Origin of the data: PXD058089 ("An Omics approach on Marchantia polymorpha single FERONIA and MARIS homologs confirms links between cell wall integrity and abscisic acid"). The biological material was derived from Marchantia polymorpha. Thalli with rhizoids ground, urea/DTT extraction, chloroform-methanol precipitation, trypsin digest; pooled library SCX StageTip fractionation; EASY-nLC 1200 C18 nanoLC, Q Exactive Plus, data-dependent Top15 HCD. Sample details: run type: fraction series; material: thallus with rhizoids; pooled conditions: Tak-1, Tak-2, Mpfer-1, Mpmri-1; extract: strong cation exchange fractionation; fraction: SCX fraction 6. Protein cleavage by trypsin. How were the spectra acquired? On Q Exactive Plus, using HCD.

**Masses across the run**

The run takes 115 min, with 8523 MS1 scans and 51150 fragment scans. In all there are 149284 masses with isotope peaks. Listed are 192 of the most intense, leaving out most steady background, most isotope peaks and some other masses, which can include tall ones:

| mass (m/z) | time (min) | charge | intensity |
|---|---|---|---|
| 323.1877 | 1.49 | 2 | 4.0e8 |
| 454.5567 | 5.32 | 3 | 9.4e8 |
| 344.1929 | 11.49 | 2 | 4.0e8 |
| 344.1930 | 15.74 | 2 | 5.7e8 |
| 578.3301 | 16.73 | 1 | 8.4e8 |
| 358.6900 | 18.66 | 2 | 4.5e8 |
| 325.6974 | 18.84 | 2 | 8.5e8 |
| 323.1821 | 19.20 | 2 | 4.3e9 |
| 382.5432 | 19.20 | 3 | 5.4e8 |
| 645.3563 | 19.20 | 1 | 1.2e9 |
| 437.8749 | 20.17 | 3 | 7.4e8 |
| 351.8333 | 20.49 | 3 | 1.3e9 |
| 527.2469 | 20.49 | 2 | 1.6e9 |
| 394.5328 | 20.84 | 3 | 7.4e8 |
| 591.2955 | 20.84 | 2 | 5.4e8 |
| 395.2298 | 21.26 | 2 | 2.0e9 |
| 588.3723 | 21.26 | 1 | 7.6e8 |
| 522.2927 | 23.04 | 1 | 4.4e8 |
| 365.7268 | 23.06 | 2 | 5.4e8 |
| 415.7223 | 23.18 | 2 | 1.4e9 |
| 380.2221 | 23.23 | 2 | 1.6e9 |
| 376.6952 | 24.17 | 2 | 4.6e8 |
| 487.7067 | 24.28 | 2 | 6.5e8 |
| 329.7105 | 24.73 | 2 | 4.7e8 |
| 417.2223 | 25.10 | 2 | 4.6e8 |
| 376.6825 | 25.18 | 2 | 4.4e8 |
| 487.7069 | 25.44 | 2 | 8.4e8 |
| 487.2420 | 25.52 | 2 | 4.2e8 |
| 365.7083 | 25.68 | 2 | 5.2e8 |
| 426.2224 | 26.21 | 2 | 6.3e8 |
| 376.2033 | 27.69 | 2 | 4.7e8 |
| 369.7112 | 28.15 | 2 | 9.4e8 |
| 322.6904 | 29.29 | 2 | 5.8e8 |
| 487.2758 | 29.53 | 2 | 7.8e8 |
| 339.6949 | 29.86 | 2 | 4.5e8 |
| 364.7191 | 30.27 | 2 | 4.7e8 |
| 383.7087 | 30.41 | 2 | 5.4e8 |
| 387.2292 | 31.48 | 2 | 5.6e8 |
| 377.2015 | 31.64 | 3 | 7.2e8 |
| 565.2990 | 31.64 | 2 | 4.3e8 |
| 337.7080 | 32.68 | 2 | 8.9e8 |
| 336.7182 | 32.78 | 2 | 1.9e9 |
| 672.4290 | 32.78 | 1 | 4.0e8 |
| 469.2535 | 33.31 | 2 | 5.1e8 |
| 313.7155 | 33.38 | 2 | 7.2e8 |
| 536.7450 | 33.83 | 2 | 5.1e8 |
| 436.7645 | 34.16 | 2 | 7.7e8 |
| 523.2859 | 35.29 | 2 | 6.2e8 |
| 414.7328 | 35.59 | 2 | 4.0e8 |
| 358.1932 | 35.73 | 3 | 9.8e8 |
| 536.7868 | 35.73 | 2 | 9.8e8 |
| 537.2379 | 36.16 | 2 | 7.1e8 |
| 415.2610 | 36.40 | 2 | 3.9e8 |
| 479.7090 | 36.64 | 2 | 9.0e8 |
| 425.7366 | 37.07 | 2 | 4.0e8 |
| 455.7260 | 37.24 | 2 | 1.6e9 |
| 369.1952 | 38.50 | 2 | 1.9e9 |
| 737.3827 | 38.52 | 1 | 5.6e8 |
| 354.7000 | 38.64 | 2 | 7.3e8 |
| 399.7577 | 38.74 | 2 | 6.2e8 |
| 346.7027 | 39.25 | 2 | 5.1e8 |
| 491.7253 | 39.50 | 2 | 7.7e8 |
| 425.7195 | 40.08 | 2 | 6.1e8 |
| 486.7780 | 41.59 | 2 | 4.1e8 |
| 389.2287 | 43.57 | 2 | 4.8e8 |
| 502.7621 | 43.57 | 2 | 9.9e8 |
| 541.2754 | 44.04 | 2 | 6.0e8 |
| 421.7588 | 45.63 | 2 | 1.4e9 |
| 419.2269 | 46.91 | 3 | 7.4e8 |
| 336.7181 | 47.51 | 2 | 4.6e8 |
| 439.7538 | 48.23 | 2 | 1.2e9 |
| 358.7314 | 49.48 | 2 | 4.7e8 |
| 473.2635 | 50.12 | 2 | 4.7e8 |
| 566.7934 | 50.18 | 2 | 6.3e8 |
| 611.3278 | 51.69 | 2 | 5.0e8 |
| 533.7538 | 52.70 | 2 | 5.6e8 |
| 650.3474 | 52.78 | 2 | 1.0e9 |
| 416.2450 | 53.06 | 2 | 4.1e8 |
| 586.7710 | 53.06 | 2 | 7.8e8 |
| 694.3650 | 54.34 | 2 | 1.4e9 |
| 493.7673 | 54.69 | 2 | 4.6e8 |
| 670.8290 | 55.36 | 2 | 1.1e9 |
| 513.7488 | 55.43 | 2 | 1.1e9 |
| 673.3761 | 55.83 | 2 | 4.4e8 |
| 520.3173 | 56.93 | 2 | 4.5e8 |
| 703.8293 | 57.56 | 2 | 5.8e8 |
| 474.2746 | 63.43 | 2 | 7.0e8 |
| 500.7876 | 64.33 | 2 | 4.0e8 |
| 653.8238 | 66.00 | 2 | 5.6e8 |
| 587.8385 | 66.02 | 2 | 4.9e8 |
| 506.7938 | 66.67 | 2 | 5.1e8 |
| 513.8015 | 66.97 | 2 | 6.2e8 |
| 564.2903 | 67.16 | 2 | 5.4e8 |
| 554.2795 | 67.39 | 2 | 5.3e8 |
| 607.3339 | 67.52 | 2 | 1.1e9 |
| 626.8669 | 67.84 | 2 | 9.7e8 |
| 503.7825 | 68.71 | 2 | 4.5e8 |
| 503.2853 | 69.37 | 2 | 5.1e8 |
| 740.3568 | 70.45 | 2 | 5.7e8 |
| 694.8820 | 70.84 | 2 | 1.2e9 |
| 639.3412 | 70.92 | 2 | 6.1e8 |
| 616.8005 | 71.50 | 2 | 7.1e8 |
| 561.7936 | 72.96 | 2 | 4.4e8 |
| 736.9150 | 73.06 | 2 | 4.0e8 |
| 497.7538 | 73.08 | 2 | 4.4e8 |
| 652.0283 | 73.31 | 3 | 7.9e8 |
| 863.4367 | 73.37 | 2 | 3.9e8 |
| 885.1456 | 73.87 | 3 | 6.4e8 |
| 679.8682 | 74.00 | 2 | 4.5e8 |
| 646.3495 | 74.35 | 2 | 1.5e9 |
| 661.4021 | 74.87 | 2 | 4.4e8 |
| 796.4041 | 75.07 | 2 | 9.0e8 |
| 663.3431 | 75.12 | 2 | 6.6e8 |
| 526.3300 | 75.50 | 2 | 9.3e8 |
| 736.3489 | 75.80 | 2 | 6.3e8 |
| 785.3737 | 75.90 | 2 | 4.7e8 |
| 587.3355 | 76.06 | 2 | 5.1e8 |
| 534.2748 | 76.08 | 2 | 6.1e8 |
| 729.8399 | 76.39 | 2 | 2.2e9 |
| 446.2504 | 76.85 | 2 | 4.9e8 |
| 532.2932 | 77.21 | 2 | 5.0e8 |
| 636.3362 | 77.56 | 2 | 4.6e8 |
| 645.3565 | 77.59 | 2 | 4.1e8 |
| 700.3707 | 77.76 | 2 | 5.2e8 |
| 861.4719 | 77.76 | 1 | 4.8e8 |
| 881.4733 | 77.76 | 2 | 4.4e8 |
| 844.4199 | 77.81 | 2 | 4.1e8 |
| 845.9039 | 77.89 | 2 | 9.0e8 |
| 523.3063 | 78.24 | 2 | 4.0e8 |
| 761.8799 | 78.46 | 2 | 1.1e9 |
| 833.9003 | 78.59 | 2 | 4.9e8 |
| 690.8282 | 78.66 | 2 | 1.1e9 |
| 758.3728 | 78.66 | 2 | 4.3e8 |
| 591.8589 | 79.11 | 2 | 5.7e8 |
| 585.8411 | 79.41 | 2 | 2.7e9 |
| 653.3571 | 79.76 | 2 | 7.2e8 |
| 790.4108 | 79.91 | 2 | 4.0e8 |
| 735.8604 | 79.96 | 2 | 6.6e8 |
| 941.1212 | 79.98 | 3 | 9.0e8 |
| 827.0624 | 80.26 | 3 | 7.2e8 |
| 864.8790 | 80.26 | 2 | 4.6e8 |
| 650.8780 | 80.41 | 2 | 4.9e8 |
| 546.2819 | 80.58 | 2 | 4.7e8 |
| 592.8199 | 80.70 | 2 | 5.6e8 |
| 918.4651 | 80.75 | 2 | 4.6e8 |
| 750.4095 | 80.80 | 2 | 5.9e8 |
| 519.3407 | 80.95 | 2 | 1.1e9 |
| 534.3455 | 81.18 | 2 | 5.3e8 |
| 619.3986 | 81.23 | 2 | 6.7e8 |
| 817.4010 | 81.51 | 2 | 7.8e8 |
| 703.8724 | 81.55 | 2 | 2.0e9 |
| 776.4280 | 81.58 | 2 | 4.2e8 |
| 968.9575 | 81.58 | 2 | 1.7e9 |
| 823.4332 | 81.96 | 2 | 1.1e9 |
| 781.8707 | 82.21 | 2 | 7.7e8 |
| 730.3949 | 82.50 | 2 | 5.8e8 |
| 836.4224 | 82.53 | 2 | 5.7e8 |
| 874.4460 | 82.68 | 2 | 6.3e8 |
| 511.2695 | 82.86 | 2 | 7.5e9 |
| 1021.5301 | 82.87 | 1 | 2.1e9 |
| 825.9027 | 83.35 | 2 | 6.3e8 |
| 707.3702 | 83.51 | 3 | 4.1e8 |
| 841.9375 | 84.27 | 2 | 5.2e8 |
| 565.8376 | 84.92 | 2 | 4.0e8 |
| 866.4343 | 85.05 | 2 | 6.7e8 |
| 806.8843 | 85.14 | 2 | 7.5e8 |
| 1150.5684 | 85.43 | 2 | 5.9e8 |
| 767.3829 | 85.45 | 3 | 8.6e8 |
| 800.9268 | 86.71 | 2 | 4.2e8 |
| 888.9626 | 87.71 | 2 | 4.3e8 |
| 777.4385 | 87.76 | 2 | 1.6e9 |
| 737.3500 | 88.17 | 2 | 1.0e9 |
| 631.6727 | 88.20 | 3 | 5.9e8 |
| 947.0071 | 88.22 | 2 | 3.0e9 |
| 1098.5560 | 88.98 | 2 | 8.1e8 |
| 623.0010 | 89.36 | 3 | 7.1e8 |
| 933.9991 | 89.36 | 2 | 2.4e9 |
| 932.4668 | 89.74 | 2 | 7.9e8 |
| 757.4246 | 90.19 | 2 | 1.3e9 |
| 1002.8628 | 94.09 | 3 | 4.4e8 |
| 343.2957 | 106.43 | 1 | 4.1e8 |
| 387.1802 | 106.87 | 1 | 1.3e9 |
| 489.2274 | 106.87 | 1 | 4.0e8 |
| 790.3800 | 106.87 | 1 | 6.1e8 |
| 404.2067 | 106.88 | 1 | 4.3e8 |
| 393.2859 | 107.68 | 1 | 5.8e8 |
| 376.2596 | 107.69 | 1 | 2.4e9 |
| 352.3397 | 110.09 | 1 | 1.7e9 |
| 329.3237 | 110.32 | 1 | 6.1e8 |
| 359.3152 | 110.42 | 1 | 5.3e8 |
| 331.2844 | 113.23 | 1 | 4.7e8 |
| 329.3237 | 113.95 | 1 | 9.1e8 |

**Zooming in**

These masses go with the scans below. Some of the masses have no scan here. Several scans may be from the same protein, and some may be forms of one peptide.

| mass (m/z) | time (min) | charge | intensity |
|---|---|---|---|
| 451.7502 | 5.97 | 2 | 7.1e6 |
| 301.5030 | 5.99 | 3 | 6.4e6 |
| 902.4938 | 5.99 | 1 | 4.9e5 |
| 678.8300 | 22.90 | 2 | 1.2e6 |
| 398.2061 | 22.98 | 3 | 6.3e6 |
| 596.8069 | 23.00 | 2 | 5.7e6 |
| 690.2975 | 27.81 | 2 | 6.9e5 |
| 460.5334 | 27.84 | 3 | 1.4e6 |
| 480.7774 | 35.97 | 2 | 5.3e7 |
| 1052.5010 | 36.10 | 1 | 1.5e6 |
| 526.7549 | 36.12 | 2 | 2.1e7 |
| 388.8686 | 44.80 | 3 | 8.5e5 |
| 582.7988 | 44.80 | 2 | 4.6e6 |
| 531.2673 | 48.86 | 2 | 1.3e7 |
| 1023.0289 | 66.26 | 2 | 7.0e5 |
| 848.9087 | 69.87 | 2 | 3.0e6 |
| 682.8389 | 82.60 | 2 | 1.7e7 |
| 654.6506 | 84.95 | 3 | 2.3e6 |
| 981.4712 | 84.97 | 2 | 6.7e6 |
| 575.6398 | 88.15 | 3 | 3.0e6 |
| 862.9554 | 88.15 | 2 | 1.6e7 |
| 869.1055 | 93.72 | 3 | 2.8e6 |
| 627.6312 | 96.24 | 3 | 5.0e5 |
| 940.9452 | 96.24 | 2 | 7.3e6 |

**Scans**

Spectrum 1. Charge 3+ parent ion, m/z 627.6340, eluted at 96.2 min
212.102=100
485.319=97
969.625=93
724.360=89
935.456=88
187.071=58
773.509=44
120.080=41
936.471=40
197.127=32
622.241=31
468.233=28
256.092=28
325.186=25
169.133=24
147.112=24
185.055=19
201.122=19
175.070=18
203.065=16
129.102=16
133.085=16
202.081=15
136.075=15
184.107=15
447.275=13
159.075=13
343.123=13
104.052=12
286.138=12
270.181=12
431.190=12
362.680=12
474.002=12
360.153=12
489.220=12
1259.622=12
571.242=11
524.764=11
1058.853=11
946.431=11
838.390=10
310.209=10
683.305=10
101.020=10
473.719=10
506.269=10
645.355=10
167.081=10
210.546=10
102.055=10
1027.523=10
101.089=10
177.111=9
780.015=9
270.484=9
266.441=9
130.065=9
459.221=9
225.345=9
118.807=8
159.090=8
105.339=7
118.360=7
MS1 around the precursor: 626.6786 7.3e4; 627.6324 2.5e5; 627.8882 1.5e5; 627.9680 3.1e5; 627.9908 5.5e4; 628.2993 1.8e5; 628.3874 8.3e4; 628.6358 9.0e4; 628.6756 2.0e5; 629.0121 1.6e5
First choice: DSASNFPNLPNPFDAFK (90%)
Peak identities:
120.080 → imm(F)
129.102 → y_1-H2O
147.112 → y_1
175.070 → a_2
185.055 → b_2-H2O
203.065 → b_2
256.092 → b_3-H2O
325.186 → PNL internal
343.123 → b_4-H2O
360.153 → PFD internal
362.680 → y_6 2+
431.190 → PFDA internal
459.221 → y_8-H2O 2+
468.233 → y_8 2+
622.241 → b_6
724.360 → y_6
838.390 → y_7
935.456 → y_8
946.431 → b_9
1259.622 → y_11

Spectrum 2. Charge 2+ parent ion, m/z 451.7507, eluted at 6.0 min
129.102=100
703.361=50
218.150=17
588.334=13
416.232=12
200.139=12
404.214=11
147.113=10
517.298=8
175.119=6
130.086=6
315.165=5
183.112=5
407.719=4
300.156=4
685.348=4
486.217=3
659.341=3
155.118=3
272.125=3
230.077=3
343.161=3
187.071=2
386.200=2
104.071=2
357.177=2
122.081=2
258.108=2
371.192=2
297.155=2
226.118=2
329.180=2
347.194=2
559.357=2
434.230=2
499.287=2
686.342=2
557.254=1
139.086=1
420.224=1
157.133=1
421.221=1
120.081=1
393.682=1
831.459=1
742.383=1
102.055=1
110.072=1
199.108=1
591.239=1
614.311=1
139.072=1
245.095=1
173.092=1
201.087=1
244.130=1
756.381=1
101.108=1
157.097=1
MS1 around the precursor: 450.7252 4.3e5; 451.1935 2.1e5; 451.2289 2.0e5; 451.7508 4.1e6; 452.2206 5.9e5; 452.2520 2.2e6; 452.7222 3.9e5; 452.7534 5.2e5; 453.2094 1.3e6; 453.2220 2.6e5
First choice: AKDALGEAK (99%)
Peak identities:
101.108 → imm(K)
102.055 → imm(E)
129.102 → y_1-H2O
130.086 → y_1-NH3
147.113 → y_1
173.092 → EA-CO internal
183.112 → b_2-NH3
187.071 → DA internal
200.139 → b_2
201.087 → EA internal
218.150 → y_2
244.130 → KD internal
258.108 → GEA internal
297.155 → b_3-H2O
300.156 → DAL internal
315.165 → b_3
329.180 → y_3-H2O
347.194 → y_3
357.177 → DALG internal
371.192 → ALGE internal
386.200 → b_4
404.214 → y_4
407.719 → y_8-NH3 2+
416.232 → y_8 2+
499.287 → b_5
517.298 → y_5
588.334 → y_6
685.348 → b_7
703.361 → y_7
756.381 → b_8
831.459 → y_8

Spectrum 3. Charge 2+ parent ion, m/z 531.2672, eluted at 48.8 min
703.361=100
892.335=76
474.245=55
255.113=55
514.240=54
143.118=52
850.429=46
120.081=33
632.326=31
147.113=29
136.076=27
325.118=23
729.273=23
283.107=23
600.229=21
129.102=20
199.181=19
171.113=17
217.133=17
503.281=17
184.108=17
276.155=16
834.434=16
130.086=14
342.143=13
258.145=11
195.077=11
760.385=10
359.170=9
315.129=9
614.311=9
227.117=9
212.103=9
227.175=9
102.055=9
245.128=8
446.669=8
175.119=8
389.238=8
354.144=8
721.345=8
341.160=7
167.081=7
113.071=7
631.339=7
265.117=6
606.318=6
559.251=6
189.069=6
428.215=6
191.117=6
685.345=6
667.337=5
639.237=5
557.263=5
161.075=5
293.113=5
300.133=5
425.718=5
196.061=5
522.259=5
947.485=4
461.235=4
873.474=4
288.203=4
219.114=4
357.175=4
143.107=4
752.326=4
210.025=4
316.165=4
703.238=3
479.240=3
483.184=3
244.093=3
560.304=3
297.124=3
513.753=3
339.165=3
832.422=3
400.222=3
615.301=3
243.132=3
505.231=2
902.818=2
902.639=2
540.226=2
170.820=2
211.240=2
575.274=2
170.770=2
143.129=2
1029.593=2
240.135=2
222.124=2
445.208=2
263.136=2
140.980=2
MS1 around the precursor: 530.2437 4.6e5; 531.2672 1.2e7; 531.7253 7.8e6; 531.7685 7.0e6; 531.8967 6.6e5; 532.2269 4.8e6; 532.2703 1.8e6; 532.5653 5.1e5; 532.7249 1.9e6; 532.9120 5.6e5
First choice: NPFAENLEK (99%)
Peak identities:
102.055 → imm(E)
120.081 → imm(F)
129.102 → y_1-H2O
130.086 → y_1-NH3
147.113 → y_1
184.108 → a_2
195.077 → b_2-NH3
212.103 → b_2
258.145 → y_2-H2O
276.155 → y_2
315.129 → AEN internal
316.165 → PFA internal
339.165 → ENL-H2O internal
341.160 → b_3-H2O
342.143 → b_3-NH3
357.175 → ENL internal
359.170 → b_3
389.238 → y_3
425.718 → y_7 2+
428.215 → AENL internal
445.208 → PFAE internal
474.245 → y_8 2+
503.281 → y_4
522.259 → precursor-H2O 2+
559.251 → b_5
614.311 → y_5-H2O
615.301 → y_5-NH3
632.326 → y_5
685.345 → y_6-H2O
703.361 → y_6
832.422 → y_7-H2O
850.429 → y_7
947.485 → y_8

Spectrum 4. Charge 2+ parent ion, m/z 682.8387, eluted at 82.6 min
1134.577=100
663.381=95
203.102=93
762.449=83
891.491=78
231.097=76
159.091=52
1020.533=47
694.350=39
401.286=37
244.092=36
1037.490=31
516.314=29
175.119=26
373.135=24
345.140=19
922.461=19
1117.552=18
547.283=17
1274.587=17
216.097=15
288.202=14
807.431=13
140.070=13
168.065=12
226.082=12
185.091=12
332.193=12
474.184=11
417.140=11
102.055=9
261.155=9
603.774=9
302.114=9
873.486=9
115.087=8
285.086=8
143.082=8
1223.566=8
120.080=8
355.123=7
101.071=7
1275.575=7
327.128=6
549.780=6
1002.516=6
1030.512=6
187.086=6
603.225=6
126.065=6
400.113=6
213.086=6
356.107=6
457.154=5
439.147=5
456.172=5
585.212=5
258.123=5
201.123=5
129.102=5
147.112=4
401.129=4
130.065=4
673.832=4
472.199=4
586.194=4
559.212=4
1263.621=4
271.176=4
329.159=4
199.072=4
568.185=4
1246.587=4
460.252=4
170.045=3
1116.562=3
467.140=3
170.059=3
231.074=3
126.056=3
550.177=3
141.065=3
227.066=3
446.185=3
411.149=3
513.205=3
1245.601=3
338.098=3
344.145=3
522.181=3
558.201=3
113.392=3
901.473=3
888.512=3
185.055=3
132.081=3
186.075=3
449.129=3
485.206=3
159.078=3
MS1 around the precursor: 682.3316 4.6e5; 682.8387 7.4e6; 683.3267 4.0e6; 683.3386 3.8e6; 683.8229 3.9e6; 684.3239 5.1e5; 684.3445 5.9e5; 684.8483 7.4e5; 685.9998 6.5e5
First choice: TENEEVFDILR (99%)
Peak identities:
102.055 → imm(E)
120.080 → imm(F)
175.119 → y_1
203.102 → a_2
213.086 → b_2-H2O
216.097 → EN-CO internal
226.082 → EN-H2O internal
231.097 → b_2
244.092 → EN internal
271.176 → y_2-NH3
288.202 → y_2
327.128 → b_3-H2O
332.193 → y_5 2+
345.140 → b_3
355.123 → ENE-H2O internal
373.135 → ENE internal
401.286 → y_3
446.185 → a_4
456.172 → b_4-H2O
457.154 → b_4-NH3
472.199 → NEEV internal
474.184 → b_4
516.314 → y_4
585.212 → b_5-H2O
586.194 → b_5-NH3
603.225 → b_5
663.381 → y_5
673.832 → precursor-H2O 2+
762.449 → y_6
873.486 → y_7-H2O
891.491 → y_7
1002.516 → y_8-H2O
1020.533 → y_8
1116.562 → y_9-H2O
1117.552 → y_9-NH3
1134.577 → y_9
1245.601 → y_10-H2O
1246.587 → y_10-NH3
1263.621 → y_10

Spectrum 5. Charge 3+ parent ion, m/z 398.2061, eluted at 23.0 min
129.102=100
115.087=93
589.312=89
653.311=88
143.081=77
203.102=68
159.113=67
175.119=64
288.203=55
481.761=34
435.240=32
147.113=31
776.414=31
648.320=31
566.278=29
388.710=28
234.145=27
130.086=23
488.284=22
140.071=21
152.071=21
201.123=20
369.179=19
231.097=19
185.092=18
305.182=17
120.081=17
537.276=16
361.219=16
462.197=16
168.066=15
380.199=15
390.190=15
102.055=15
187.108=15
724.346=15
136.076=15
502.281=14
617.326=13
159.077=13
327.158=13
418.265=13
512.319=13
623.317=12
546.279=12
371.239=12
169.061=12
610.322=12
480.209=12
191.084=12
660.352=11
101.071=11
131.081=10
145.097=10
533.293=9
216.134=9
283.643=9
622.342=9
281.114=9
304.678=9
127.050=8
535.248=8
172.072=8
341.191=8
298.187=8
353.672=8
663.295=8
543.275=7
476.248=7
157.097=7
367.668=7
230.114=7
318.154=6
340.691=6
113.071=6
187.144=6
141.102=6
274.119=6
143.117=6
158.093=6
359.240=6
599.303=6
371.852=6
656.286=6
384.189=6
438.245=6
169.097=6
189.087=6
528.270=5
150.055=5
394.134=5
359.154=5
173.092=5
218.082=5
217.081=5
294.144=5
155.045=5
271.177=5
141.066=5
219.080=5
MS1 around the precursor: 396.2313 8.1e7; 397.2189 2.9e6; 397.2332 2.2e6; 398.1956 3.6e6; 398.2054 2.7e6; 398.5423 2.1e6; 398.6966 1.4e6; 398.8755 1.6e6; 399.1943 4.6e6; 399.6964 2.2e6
First choice: TESVKDDLASK (99%)
Peak identities:
102.055 → imm(E)
129.102 → y_1-H2O
130.086 → y_1-NH3
147.113 → y_1
201.123 → y_4-NH3 2+
203.102 → a_2
216.134 → y_2-H2O
231.097 → b_2
234.145 → y_2
305.182 → y_3
359.154 → KDD internal
380.199 → y_7-NH3 2+
388.710 → y_7 2+
418.265 → y_4
438.245 → y_8 2+
481.761 → y_9 2+
528.270 → b_5-NH3
533.293 → y_5
537.276 → y_10-H2O 2+
546.279 → y_10 2+
648.320 → y_6
776.414 → y_7
Another precursor seems to contribute: AASMM(+15.99)LR, 2+, precursor 398.20. Ions: b_2 143.081, y_1 175.119, b_3 230.114, y_2 288.203, y_3 435.240, y_4 566.278, y_5 653.311, y_6 724.346

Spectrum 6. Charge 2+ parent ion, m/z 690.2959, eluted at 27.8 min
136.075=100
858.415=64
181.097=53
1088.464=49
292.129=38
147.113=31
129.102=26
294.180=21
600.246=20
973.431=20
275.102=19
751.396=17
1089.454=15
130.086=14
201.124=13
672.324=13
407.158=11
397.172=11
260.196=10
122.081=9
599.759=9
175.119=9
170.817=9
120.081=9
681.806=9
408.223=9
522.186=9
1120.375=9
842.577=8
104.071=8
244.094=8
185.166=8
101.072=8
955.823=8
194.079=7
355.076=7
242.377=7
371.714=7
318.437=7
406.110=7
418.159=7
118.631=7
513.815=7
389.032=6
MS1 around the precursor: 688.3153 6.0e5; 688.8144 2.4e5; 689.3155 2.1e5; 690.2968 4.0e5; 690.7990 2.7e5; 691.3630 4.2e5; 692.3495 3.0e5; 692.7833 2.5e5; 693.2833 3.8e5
First choice: YQDDPSHENFK (99%)
Peak identities:
101.072 → imm(Q)
120.081 → imm(F)
129.102 → y_1-H2O
130.086 → y_1-NH3
136.075 → imm(Y)
147.113 → y_1
244.094 → QD internal
275.102 → b_2-NH3
292.129 → b_2
294.180 → y_2
407.158 → b_3
408.223 → y_3
522.186 → b_4
599.759 → y_10-H2O 2+
600.246 → y_10-NH3 2+
858.415 → y_7
973.431 → y_8
1088.464 → y_9

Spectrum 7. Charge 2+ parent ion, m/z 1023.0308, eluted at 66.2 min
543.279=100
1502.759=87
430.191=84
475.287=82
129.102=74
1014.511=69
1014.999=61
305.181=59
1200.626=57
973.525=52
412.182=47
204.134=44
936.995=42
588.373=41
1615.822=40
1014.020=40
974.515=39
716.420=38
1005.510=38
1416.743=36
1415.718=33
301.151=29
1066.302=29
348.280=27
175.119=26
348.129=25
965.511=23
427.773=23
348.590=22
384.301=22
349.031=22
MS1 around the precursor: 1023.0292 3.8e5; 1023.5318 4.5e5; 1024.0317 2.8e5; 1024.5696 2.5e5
First choice: GDKEISSQQVQEQLGLTGK (99%)
Peak identities:
129.102 → y_1-H2O
204.134 → y_2
301.151 → b_3
305.181 → y_3
412.182 → b_4-H2O
430.191 → b_4
475.287 → y_5
543.279 → b_5
588.373 → y_6
716.420 → y_7
936.995 → y_17 2+
973.525 → y_9
1014.020 → precursor-H2O 2+
1014.511 → precursor-NH3 2+
1502.759 → y_14

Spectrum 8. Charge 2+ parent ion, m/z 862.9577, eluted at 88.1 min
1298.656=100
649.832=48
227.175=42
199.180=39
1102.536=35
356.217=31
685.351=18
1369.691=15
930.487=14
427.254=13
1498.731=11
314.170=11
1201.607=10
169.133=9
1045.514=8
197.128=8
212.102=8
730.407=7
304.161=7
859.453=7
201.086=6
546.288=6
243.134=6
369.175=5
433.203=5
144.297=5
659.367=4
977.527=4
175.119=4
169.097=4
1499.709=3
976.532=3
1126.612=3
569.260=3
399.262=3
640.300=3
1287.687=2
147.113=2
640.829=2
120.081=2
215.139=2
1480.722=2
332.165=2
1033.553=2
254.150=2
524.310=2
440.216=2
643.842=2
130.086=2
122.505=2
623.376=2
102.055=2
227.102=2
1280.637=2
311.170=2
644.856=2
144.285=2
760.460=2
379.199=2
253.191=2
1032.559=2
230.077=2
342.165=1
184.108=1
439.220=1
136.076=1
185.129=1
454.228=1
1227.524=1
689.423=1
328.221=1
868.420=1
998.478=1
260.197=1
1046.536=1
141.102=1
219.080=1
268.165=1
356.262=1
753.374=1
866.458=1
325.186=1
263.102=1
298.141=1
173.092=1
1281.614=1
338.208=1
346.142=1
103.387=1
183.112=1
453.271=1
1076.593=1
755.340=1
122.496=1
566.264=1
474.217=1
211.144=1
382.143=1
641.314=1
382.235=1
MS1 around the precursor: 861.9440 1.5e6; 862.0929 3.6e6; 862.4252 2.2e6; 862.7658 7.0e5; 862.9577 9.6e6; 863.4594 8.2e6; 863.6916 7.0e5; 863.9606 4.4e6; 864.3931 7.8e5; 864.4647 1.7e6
First choice: LLEAPVGDAEALLEER (99%)
Peak identities:
102.055 → imm(E)
141.102 → AP-CO internal
169.097 → AP internal
169.133 → PV-CO internal
173.092 → EA-CO internal
175.119 → y_1
185.129 → AL internal
197.128 → PV internal
199.180 → a_2
201.086 → EA internal
215.139 → LE-CO internal
227.175 → b_2
243.134 → LE internal
254.150 → PVG internal
268.165 → APV internal
298.141 → EAP internal
304.161 → y_2
314.170 → LEA internal
325.186 → APVG internal
328.221 → a_3
338.208 → b_3-H2O
356.217 → b_3
369.175 → PVGD internal
399.262 → a_4
427.254 → b_4
433.203 → y_3
440.216 → PVGDA internal
524.310 → b_5
546.288 → y_4
623.376 → b_6
640.829 → y_12-H2O 2+
641.314 → y_12-NH3 2+
649.832 → y_12 2+
659.367 → y_5
685.351 → y_13 2+
730.407 → y_6
859.453 → y_7
866.458 → b_9
930.487 → y_8
1045.514 → y_9
1102.536 → y_10
1201.607 → y_11
1280.637 → y_12-H2O
1298.656 → y_12
1369.691 → y_13
1480.722 → y_14-H2O
1498.731 → y_14
Another precursor seems to contribute: WPLNEDLENDAPNVSEASTQLIK, 3+, precursor 861.76. Ions: y_1 147.113, y_2 260.197, b_6 755.340, y_7 760.460, b_7 868.420, y_9 976.532

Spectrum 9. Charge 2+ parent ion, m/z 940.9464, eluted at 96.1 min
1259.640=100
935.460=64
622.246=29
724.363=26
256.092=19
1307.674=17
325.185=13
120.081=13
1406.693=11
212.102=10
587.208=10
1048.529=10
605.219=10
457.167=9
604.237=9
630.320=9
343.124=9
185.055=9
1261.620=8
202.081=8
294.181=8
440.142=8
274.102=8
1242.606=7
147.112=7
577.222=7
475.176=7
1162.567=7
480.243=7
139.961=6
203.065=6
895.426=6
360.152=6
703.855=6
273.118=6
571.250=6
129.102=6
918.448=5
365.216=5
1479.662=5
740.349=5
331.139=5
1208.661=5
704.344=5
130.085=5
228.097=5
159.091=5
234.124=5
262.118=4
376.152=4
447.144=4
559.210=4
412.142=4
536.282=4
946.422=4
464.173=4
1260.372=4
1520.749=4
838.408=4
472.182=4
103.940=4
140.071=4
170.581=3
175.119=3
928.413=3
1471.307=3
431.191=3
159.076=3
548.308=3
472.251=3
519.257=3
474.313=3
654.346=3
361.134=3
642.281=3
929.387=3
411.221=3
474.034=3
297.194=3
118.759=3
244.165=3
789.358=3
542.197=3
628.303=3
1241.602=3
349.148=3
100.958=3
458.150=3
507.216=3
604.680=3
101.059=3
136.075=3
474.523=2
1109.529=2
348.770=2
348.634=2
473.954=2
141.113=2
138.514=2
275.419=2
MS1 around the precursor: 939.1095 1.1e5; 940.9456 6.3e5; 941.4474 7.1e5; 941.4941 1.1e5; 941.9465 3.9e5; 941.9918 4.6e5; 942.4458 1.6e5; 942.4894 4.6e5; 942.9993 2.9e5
Same neutral mass as scan 1, in a different charge state and at about the same time. The peaks in common include that scan's b_2, b_6, b_9, y_1, y_6, y_7, y_8 and y_11.
First choice: DSASNFPNLPNPFDAFK (99%)
Peak identities:
120.081 → imm(F)
129.102 → y_1-H2O
130.085 → y_1-NH3
147.112 → y_1
159.076 → SA internal
185.055 → b_2-H2O
202.081 → SN internal
203.065 → b_2
212.102 → PN internal
234.124 → NF-CO internal
256.092 → b_3-H2O
262.118 → NF internal
273.118 → ASN internal
274.102 → b_3
294.181 → y_2
325.185 → PNL internal
331.139 → SNF-H2O internal
343.124 → b_4-H2O
349.148 → SNF internal
360.152 → PFD internal
361.134 → b_4
365.216 → y_3
431.191 → PFDA internal
457.167 → b_5-H2O
458.150 → b_5-NH3
472.251 → FPNL internal
475.176 → b_5
480.243 → y_4
536.282 → PNLPN internal
571.250 → PNPFD internal
604.237 → b_6-H2O
605.219 → b_6-NH3
622.246 → b_6
630.320 → y_11 2+
642.281 → PNPFDA internal
703.855 → y_12 2+
724.363 → y_6
838.408 → y_7
928.413 → b_9-H2O
929.387 → b_9-NH3
935.460 → y_8
946.422 → b_9
1048.529 → y_9
1162.567 → y_10
1242.606 → y_11-NH3
1259.640 → y_11
1406.693 → y_12
1520.749 → y_13

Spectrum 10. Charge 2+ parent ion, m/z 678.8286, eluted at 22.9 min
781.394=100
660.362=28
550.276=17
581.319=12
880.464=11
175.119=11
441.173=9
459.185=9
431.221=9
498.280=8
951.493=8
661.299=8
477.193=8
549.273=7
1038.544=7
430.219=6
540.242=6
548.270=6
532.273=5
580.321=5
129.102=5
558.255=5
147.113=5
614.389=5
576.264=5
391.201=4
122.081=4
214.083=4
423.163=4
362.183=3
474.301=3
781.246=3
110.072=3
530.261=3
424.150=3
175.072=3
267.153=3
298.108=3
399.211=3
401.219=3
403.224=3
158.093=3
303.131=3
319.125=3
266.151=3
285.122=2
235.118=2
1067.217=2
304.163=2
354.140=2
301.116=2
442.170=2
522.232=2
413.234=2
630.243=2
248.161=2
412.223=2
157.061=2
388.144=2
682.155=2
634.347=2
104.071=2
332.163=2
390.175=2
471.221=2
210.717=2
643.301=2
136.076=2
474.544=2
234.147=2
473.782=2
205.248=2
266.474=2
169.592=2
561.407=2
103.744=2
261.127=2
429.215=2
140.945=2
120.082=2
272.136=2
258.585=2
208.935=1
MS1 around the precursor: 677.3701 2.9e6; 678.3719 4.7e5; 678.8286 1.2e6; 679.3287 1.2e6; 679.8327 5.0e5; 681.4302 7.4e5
First choice: SSGSSAVPADVSHR (99%)
Peak identities:
110.072 → imm(H)
157.061 → b_2-H2O
158.093 → y_1-NH3
175.072 → b_2
175.119 → y_1
214.083 → b_3-H2O
301.116 → b_4-H2O
303.131 → GSSA internal
319.125 → b_4
388.144 → b_5-H2O
391.201 → y_7 2+
399.211 → y_3
459.185 → b_6-H2O
477.193 → b_6
498.280 → y_4
548.270 → a_7
558.255 → b_7-H2O
576.264 → b_7
781.394 → y_7
880.464 → y_8
951.493 → y_9
1038.544 → y_10

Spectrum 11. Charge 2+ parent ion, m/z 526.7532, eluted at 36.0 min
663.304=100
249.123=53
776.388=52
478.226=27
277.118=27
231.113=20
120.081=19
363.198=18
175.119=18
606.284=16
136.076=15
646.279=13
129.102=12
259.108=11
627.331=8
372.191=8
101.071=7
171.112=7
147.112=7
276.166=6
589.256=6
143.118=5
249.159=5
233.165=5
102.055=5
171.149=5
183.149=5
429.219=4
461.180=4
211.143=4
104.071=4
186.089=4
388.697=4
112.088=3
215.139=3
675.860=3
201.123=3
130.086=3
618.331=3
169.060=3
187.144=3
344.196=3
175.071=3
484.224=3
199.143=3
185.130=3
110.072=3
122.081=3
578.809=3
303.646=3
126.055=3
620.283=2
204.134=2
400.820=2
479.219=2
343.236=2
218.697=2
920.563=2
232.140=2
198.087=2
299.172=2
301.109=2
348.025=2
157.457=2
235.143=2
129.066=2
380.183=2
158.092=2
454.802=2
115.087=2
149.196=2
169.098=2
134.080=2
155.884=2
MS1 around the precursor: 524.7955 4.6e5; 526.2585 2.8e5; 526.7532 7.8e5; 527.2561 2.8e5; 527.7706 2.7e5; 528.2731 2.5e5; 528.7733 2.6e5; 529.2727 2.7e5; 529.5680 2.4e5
First choice: EFLGQDSTR (99%)
Peak identities:
101.071 → imm(Q)
102.055 → a_1
112.088 → imm(R-NH3)
120.081 → imm(F)
143.118 → LG-CO internal
158.092 → y_1-NH3
171.112 → LG internal
175.119 → y_1
186.089 → GQ internal
249.123 → a_2
259.108 → b_2-H2O
276.166 → y_2
277.118 → b_2
299.172 → LGQ internal
303.646 → y_5 2+
363.198 → y_3
372.191 → b_3-H2O
380.183 → y_7-NH3 2+
388.697 → y_7 2+
478.226 → y_4
589.256 → y_5-NH3
606.284 → y_5
646.279 → y_6-NH3
663.304 → y_6
776.388 → y_7

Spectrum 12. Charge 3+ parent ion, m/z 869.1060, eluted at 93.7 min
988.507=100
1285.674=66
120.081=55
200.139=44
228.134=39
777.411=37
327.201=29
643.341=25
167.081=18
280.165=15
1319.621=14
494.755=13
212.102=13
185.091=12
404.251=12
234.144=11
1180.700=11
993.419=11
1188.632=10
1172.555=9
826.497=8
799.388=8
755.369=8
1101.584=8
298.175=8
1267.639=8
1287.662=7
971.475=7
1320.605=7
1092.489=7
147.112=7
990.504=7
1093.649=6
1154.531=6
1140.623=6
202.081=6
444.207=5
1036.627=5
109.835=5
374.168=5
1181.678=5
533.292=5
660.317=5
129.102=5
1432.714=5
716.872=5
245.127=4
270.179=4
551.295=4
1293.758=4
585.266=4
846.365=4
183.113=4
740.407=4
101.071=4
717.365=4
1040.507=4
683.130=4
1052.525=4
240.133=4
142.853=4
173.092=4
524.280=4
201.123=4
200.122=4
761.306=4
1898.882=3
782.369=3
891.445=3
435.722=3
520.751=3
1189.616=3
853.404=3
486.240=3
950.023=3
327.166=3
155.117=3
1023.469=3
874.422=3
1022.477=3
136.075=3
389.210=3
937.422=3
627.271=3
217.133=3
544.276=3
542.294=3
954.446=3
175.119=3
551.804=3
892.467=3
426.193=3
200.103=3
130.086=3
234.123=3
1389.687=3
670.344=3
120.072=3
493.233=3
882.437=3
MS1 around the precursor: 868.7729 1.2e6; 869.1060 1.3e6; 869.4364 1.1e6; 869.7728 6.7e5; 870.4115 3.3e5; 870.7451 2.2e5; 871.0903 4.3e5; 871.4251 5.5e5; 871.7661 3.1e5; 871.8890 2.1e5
First choice: NLVGSAQEATSNFPSLPNPFEGISK with an M+1 precursor (99%)
Peak identities:
101.071 → imm(Q)
120.081 → imm(F)
129.102 → y_1-H2O
130.086 → y_1-NH3
147.112 → y_1
167.081 → PS-H2O internal
173.092 → AT internal
183.113 → SL-H2O internal
185.091 → PS internal
200.103 → AQ internal
200.139 → a_2
201.123 → SL internal
202.081 → SN internal
212.102 → PN internal
217.133 → FP-CO internal
228.134 → b_2
234.144 → y_2
245.127 → FP internal
270.179 → LVG internal
280.165 → PSL-H2O internal
298.175 → PSL internal
327.201 → b_3
374.168 → PFE internal
389.210 → y_7 2+
404.251 → y_4
486.240 → y_9-NH3 2+
494.755 → y_9 2+
524.280 → b_6-H2O
533.292 → y_5
542.294 → b_6
544.276 → PFEGI internal
551.295 → y_10 2+
585.266 → PNPFE internal
643.341 → y_12 2+
670.344 → b_7
716.872 → y_13 2+
777.411 → y_7
782.369 → b_8-NH3
799.388 → b_8
853.404 → b_9-NH3
874.422 → y_8-NH3
891.445 → y_8
954.446 → b_10-NH3
971.475 → b_10
988.507 → y_9
1040.507 → b_11-H2O
1101.584 → y_10
1154.531 → b_12-H2O
1172.555 → b_12
1188.632 → y_11
1285.674 → y_12
1319.621 → b_13

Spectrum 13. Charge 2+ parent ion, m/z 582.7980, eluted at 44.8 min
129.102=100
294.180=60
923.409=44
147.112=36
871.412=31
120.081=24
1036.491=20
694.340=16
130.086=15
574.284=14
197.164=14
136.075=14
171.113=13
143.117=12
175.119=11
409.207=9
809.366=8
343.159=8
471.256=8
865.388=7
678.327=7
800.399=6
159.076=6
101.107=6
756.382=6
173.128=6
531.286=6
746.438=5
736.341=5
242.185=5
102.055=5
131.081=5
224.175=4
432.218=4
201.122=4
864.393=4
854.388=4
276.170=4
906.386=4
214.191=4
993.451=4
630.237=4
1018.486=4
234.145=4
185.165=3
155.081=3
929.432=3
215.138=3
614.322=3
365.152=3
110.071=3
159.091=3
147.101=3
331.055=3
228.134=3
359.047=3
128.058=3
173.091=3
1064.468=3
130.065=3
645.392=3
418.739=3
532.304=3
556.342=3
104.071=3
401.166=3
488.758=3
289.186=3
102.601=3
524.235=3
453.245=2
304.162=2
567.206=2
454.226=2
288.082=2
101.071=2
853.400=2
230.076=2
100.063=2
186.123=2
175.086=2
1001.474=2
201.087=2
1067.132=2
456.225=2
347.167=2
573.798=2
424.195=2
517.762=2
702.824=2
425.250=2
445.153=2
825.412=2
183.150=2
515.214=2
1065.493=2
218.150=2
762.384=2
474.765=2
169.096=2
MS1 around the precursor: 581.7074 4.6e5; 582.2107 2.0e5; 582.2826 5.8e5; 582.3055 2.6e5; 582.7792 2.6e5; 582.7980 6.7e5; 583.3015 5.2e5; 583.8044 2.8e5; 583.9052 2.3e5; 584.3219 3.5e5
First choice: KINDLGDDFK (99%)
Peak identities:
101.107 → a_1
120.081 → imm(F)
129.102 → y_1-H2O
130.086 → y_1-NH3
143.117 → LG-CO internal
147.112 → y_1
171.113 → LG internal
214.191 → a_2
224.175 → b_2-H2O
228.134 → IN internal
230.076 → ND internal
242.185 → b_2
276.170 → y_2-H2O
288.082 → GDD internal
294.180 → y_2
343.159 → IND internal
401.166 → DLGD internal
409.207 → y_3
453.245 → b_4-H2O
454.226 → b_4-NH3
471.256 → b_4
524.235 → y_4
574.284 → precursor-NH3 2+
694.340 → y_6
756.382 → b_7
809.366 → y_7
853.400 → b_8-H2O
854.388 → b_8-NH3
871.412 → b_8
906.386 → y_8-NH3
923.409 → y_8
1018.486 → b_9
1036.491 → y_9

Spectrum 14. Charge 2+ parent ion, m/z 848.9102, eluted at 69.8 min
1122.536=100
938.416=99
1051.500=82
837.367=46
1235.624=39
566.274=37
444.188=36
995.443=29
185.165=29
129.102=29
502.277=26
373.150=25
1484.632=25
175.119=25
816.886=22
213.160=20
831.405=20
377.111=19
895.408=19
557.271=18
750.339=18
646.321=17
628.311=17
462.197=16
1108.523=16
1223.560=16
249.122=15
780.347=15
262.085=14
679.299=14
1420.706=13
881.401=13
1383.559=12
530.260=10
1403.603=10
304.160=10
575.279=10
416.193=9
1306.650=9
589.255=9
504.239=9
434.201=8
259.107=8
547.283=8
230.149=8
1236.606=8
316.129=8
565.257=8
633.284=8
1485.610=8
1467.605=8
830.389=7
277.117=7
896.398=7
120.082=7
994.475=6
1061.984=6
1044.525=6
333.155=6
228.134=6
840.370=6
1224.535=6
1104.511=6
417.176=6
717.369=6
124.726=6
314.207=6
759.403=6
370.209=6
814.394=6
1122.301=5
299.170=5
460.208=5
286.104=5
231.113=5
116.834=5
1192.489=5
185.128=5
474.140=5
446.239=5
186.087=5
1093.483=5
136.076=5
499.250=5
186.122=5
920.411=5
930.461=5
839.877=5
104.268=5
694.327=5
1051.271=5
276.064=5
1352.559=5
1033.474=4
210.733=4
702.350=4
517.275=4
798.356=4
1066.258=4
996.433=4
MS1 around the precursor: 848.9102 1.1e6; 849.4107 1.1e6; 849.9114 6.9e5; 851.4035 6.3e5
First choice: EFGGALALTSANSSSER (99%)
Peak identities:
120.082 → imm(F)
175.119 → y_1
185.128 → AL internal
186.087 → AN internal
249.122 → a_2
259.107 → b_2-H2O
277.117 → b_2
299.170 → GGAL internal
304.160 → y_2
316.129 → b_3-H2O
333.155 → FGGA internal
373.150 → b_4-H2O
434.201 → a_5
444.188 → b_5-H2O
460.208 → y_4-H2O
462.197 → b_5
547.283 → a_6
557.271 → b_6-H2O
565.257 → y_5
575.279 → b_6
628.311 → b_7-H2O
646.321 → b_7
679.299 → y_6
750.339 → y_7
759.403 → b_8
837.367 → y_8
920.411 → y_9-H2O
938.416 → y_9
1051.500 → y_10
1122.536 → y_11
1235.624 → y_12
1420.706 → y_15

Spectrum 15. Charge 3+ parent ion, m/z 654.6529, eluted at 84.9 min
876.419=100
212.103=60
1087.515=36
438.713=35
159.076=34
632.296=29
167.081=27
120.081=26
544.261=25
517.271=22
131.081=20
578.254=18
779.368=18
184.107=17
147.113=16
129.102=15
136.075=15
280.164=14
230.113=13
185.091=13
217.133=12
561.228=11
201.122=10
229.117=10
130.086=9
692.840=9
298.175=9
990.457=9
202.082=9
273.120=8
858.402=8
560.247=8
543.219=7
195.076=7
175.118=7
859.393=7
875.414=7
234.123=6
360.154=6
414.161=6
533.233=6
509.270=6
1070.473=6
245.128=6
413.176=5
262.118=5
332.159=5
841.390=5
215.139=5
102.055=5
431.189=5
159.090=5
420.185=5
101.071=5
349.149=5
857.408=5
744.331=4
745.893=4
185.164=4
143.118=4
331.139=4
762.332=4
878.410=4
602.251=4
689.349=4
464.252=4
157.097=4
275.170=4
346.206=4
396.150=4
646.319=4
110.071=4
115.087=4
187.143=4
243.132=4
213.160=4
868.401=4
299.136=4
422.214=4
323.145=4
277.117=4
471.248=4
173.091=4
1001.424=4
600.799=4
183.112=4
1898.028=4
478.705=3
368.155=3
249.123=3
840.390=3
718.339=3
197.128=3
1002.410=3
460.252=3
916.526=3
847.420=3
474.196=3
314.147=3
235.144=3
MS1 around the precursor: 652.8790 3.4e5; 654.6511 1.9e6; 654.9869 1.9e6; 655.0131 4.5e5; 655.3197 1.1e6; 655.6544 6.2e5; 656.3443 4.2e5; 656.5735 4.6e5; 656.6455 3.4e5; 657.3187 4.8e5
First choice: SAASNFPSLPNPFDGNAQK (99%)
Peak identities:
101.071 → imm(Q)
120.081 → imm(F)
129.102 → y_1-H2O
130.086 → y_1-NH3
131.081 → a_2
147.113 → y_1
157.097 → PS-CO internal
159.076 → b_2
167.081 → PS-H2O internal
183.112 → SL-H2O internal
185.091 → PS internal
201.122 → SL internal
202.082 → SN internal
212.103 → b_3-H2O
217.133 → FP-CO internal
230.113 → b_3
234.123 → NF-CO internal
245.128 → FP internal
262.118 → NF internal
273.120 → ASN internal
275.170 → y_2
280.164 → PSL-H2O internal
298.175 → PSL internal
299.136 → b_4-H2O
314.147 → NAQ internal
331.139 → SNF-H2O internal
332.159 → FPS internal
346.206 → y_3
349.149 → SNF internal
360.154 → PFD internal
413.176 → b_5-H2O
414.161 → b_5-NH3
420.185 → ASNF internal
431.189 → b_5
438.713 → y_8 2+
460.252 → y_4
474.196 → NPFD internal
509.270 → PSLPN internal
517.271 → y_5
544.261 → y_10 2+
560.247 → b_6-H2O
561.228 → b_6-NH3
578.254 → b_6
600.799 → y_11 2+
602.251 → PFDGNA internal
632.296 → y_6
692.840 → y_13 2+
744.331 → b_8-H2O
762.332 → b_8
779.368 → y_7
857.408 → b_9-H2O
858.402 → b_9-NH3
859.393 → y_8-NH3
875.414 → b_9
876.419 → y_8
990.457 → y_9
1070.473 → y_10-NH3
1087.515 → y_10

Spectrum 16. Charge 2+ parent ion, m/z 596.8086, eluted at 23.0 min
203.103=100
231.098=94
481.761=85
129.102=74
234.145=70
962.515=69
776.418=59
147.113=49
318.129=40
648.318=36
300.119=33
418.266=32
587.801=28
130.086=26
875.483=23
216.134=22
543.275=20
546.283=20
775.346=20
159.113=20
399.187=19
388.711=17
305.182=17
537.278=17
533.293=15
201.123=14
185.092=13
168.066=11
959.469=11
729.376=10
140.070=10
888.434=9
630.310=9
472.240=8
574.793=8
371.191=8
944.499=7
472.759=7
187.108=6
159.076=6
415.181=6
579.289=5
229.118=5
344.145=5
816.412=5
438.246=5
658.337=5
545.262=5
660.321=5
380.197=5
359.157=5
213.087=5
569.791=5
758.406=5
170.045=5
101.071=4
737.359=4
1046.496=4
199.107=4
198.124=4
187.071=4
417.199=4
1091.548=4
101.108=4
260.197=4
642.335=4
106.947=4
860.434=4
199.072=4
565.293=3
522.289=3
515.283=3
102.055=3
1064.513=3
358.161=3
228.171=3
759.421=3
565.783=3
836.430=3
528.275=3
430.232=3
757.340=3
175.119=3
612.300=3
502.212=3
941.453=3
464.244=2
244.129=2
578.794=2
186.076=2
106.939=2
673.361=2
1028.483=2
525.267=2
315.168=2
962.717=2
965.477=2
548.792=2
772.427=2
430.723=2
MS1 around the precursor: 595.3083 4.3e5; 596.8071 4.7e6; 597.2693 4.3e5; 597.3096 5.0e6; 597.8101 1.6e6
The same neutral mass as scan 5, in a different charge state and at about the same time. The peaks in common include scan 5's y_4, y_5, y_6, y_7, y_7 2+, y_8 2+, y_9 2+ and y_10 2+.
First choice: TESVKDDLASK (99%)
Peak identities:
101.108 → imm(K)
102.055 → imm(E)
129.102 → y_1-H2O
130.086 → y_1-NH3
147.113 → y_1
159.076 → AS internal
159.113 → SV-CO internal
187.108 → SV internal
201.123 → DL-CO internal
203.103 → a_2
213.087 → b_2-H2O
216.134 → y_2-H2O
228.171 → VK internal
229.118 → DL internal
231.098 → b_2
234.145 → y_2
244.129 → KD internal
300.119 → b_3-H2O
305.182 → y_3
318.129 → b_3
344.145 → DDL internal
359.157 → KDD internal
380.197 → y_7-NH3 2+
388.711 → y_7 2+
399.187 → b_4-H2O
415.181 → DDLA internal
417.199 → b_4
418.266 → y_4
430.232 → SVKD internal
438.246 → y_8 2+
472.240 → KDDL internal
472.759 → y_9-H2O 2+
481.761 → y_9 2+
515.283 → y_5-H2O
533.293 → y_5
537.278 → y_10-H2O 2+
546.283 → y_10 2+
587.801 → precursor-H2O 2+
630.310 → y_6-H2O
648.318 → y_6
660.321 → b_6
757.340 → b_7-H2O
758.406 → y_7-H2O
775.346 → b_7
776.418 → y_7
860.434 → a_8
875.483 → y_8
888.434 → b_8
941.453 → b_9-H2O
944.499 → y_9-H2O
959.469 → b_9
962.515 → y_9
1028.483 → b_10-H2O
1046.496 → b_10
1091.548 → y_10

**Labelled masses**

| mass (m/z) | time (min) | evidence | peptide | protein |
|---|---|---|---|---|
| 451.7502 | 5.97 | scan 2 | AKDALGEAK | Uncharacterized protein (A0A176W8C0) |
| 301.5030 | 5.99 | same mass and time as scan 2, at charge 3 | AKDALGEAK | Uncharacterized protein (A0A176W8C0) |
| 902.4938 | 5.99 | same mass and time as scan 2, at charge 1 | AKDALGEAK | Uncharacterized protein (A0A176W8C0) |
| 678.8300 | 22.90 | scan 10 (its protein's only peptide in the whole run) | SSGSSAVPADVSHR | TRAF-type domain-containing protein (A0AAF6B0J4) (rests on one peptide) |
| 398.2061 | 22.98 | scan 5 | TESVKDDLASK | Uncharacterized protein (A0A176W8C0) |
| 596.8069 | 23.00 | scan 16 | TESVKDDLASK | Uncharacterized protein (A0A176W8C0) |
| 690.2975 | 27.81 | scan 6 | YQDDPSHENFK | Protein transport protein SEC23 (A0A176WLJ7) |
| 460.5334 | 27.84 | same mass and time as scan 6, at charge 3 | YQDDPSHENFK | Protein transport protein SEC23 (A0A176WLJ7) |
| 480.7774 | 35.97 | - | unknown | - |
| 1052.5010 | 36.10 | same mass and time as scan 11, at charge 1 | EFLGQDSTR | Uncharacterized protein (A0A176W8C0) |
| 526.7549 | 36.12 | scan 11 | EFLGQDSTR | Uncharacterized protein (A0A176W8C0) |
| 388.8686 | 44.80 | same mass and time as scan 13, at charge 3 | KINDLGDDFK | Uncharacterized protein (A0A176W8C0) |
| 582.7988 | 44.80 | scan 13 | KINDLGDDFK | Uncharacterized protein (A0A176W8C0) |
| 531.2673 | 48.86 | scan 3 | NPFAENLEK | Uncharacterized protein (A0A176W8C0) |
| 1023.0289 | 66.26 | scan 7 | GDKEISSQQVQEQLGLTGK | Protein transport protein SEC23 (A0A176WLJ7) |
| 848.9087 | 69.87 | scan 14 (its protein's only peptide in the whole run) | EFGGALALTSANSSSER | Threonylcarbamoyl-AMP synthase (A0AAF6BPD3) (rests on one peptide) |
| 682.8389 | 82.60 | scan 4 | TENEEVFDILR | Protein transport protein SEC23 (A0A176WLJ7) |
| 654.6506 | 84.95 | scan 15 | SAASNFPSLPNPFDGNAQK | Uncharacterized protein (A0A176W8C0) |
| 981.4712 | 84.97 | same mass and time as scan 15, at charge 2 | SAASNFPSLPNPFDGNAQK | Uncharacterized protein (A0A176W8C0) |
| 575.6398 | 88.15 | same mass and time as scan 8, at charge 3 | LLEAPVGDAEALLEER | Protein transport protein SEC23 (A0A176WLJ7) |
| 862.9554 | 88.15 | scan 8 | LLEAPVGDAEALLEER | Protein transport protein SEC23 (A0A176WLJ7) |
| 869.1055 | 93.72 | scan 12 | NLVGSAQEATSNFPSLPNPFEGISK with an M+1 precursor | Uncharacterized protein (A0A176W8C0) |
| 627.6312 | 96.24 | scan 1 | DSASNFPNLPNPFDAFK | Uncharacterized protein (A0A176W8C0) |
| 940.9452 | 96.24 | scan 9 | DSASNFPNLPNPFDAFK | Uncharacterized protein (A0A176W8C0) |

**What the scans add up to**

- Scans 1, 2, 3, 5, 9, 11, 12, 13, 15 and 16: 8 peptides of Uncharacterized protein (AXG93_684s1410, A0A176W8C0). These scans cover residues 183-191, 216-224, 231-240, 243-251, 293-303, 378-402, 454-472 and 528-544 of its 581 residues.
- Scans 4, 6, 7 and 8: 4 peptides of Protein transport protein SEC23 (AXG93_2884s1070, A0A176WLJ7). These scans cover residues 212-230, 552-562, 690-700 and 702-717 of its 779 residues.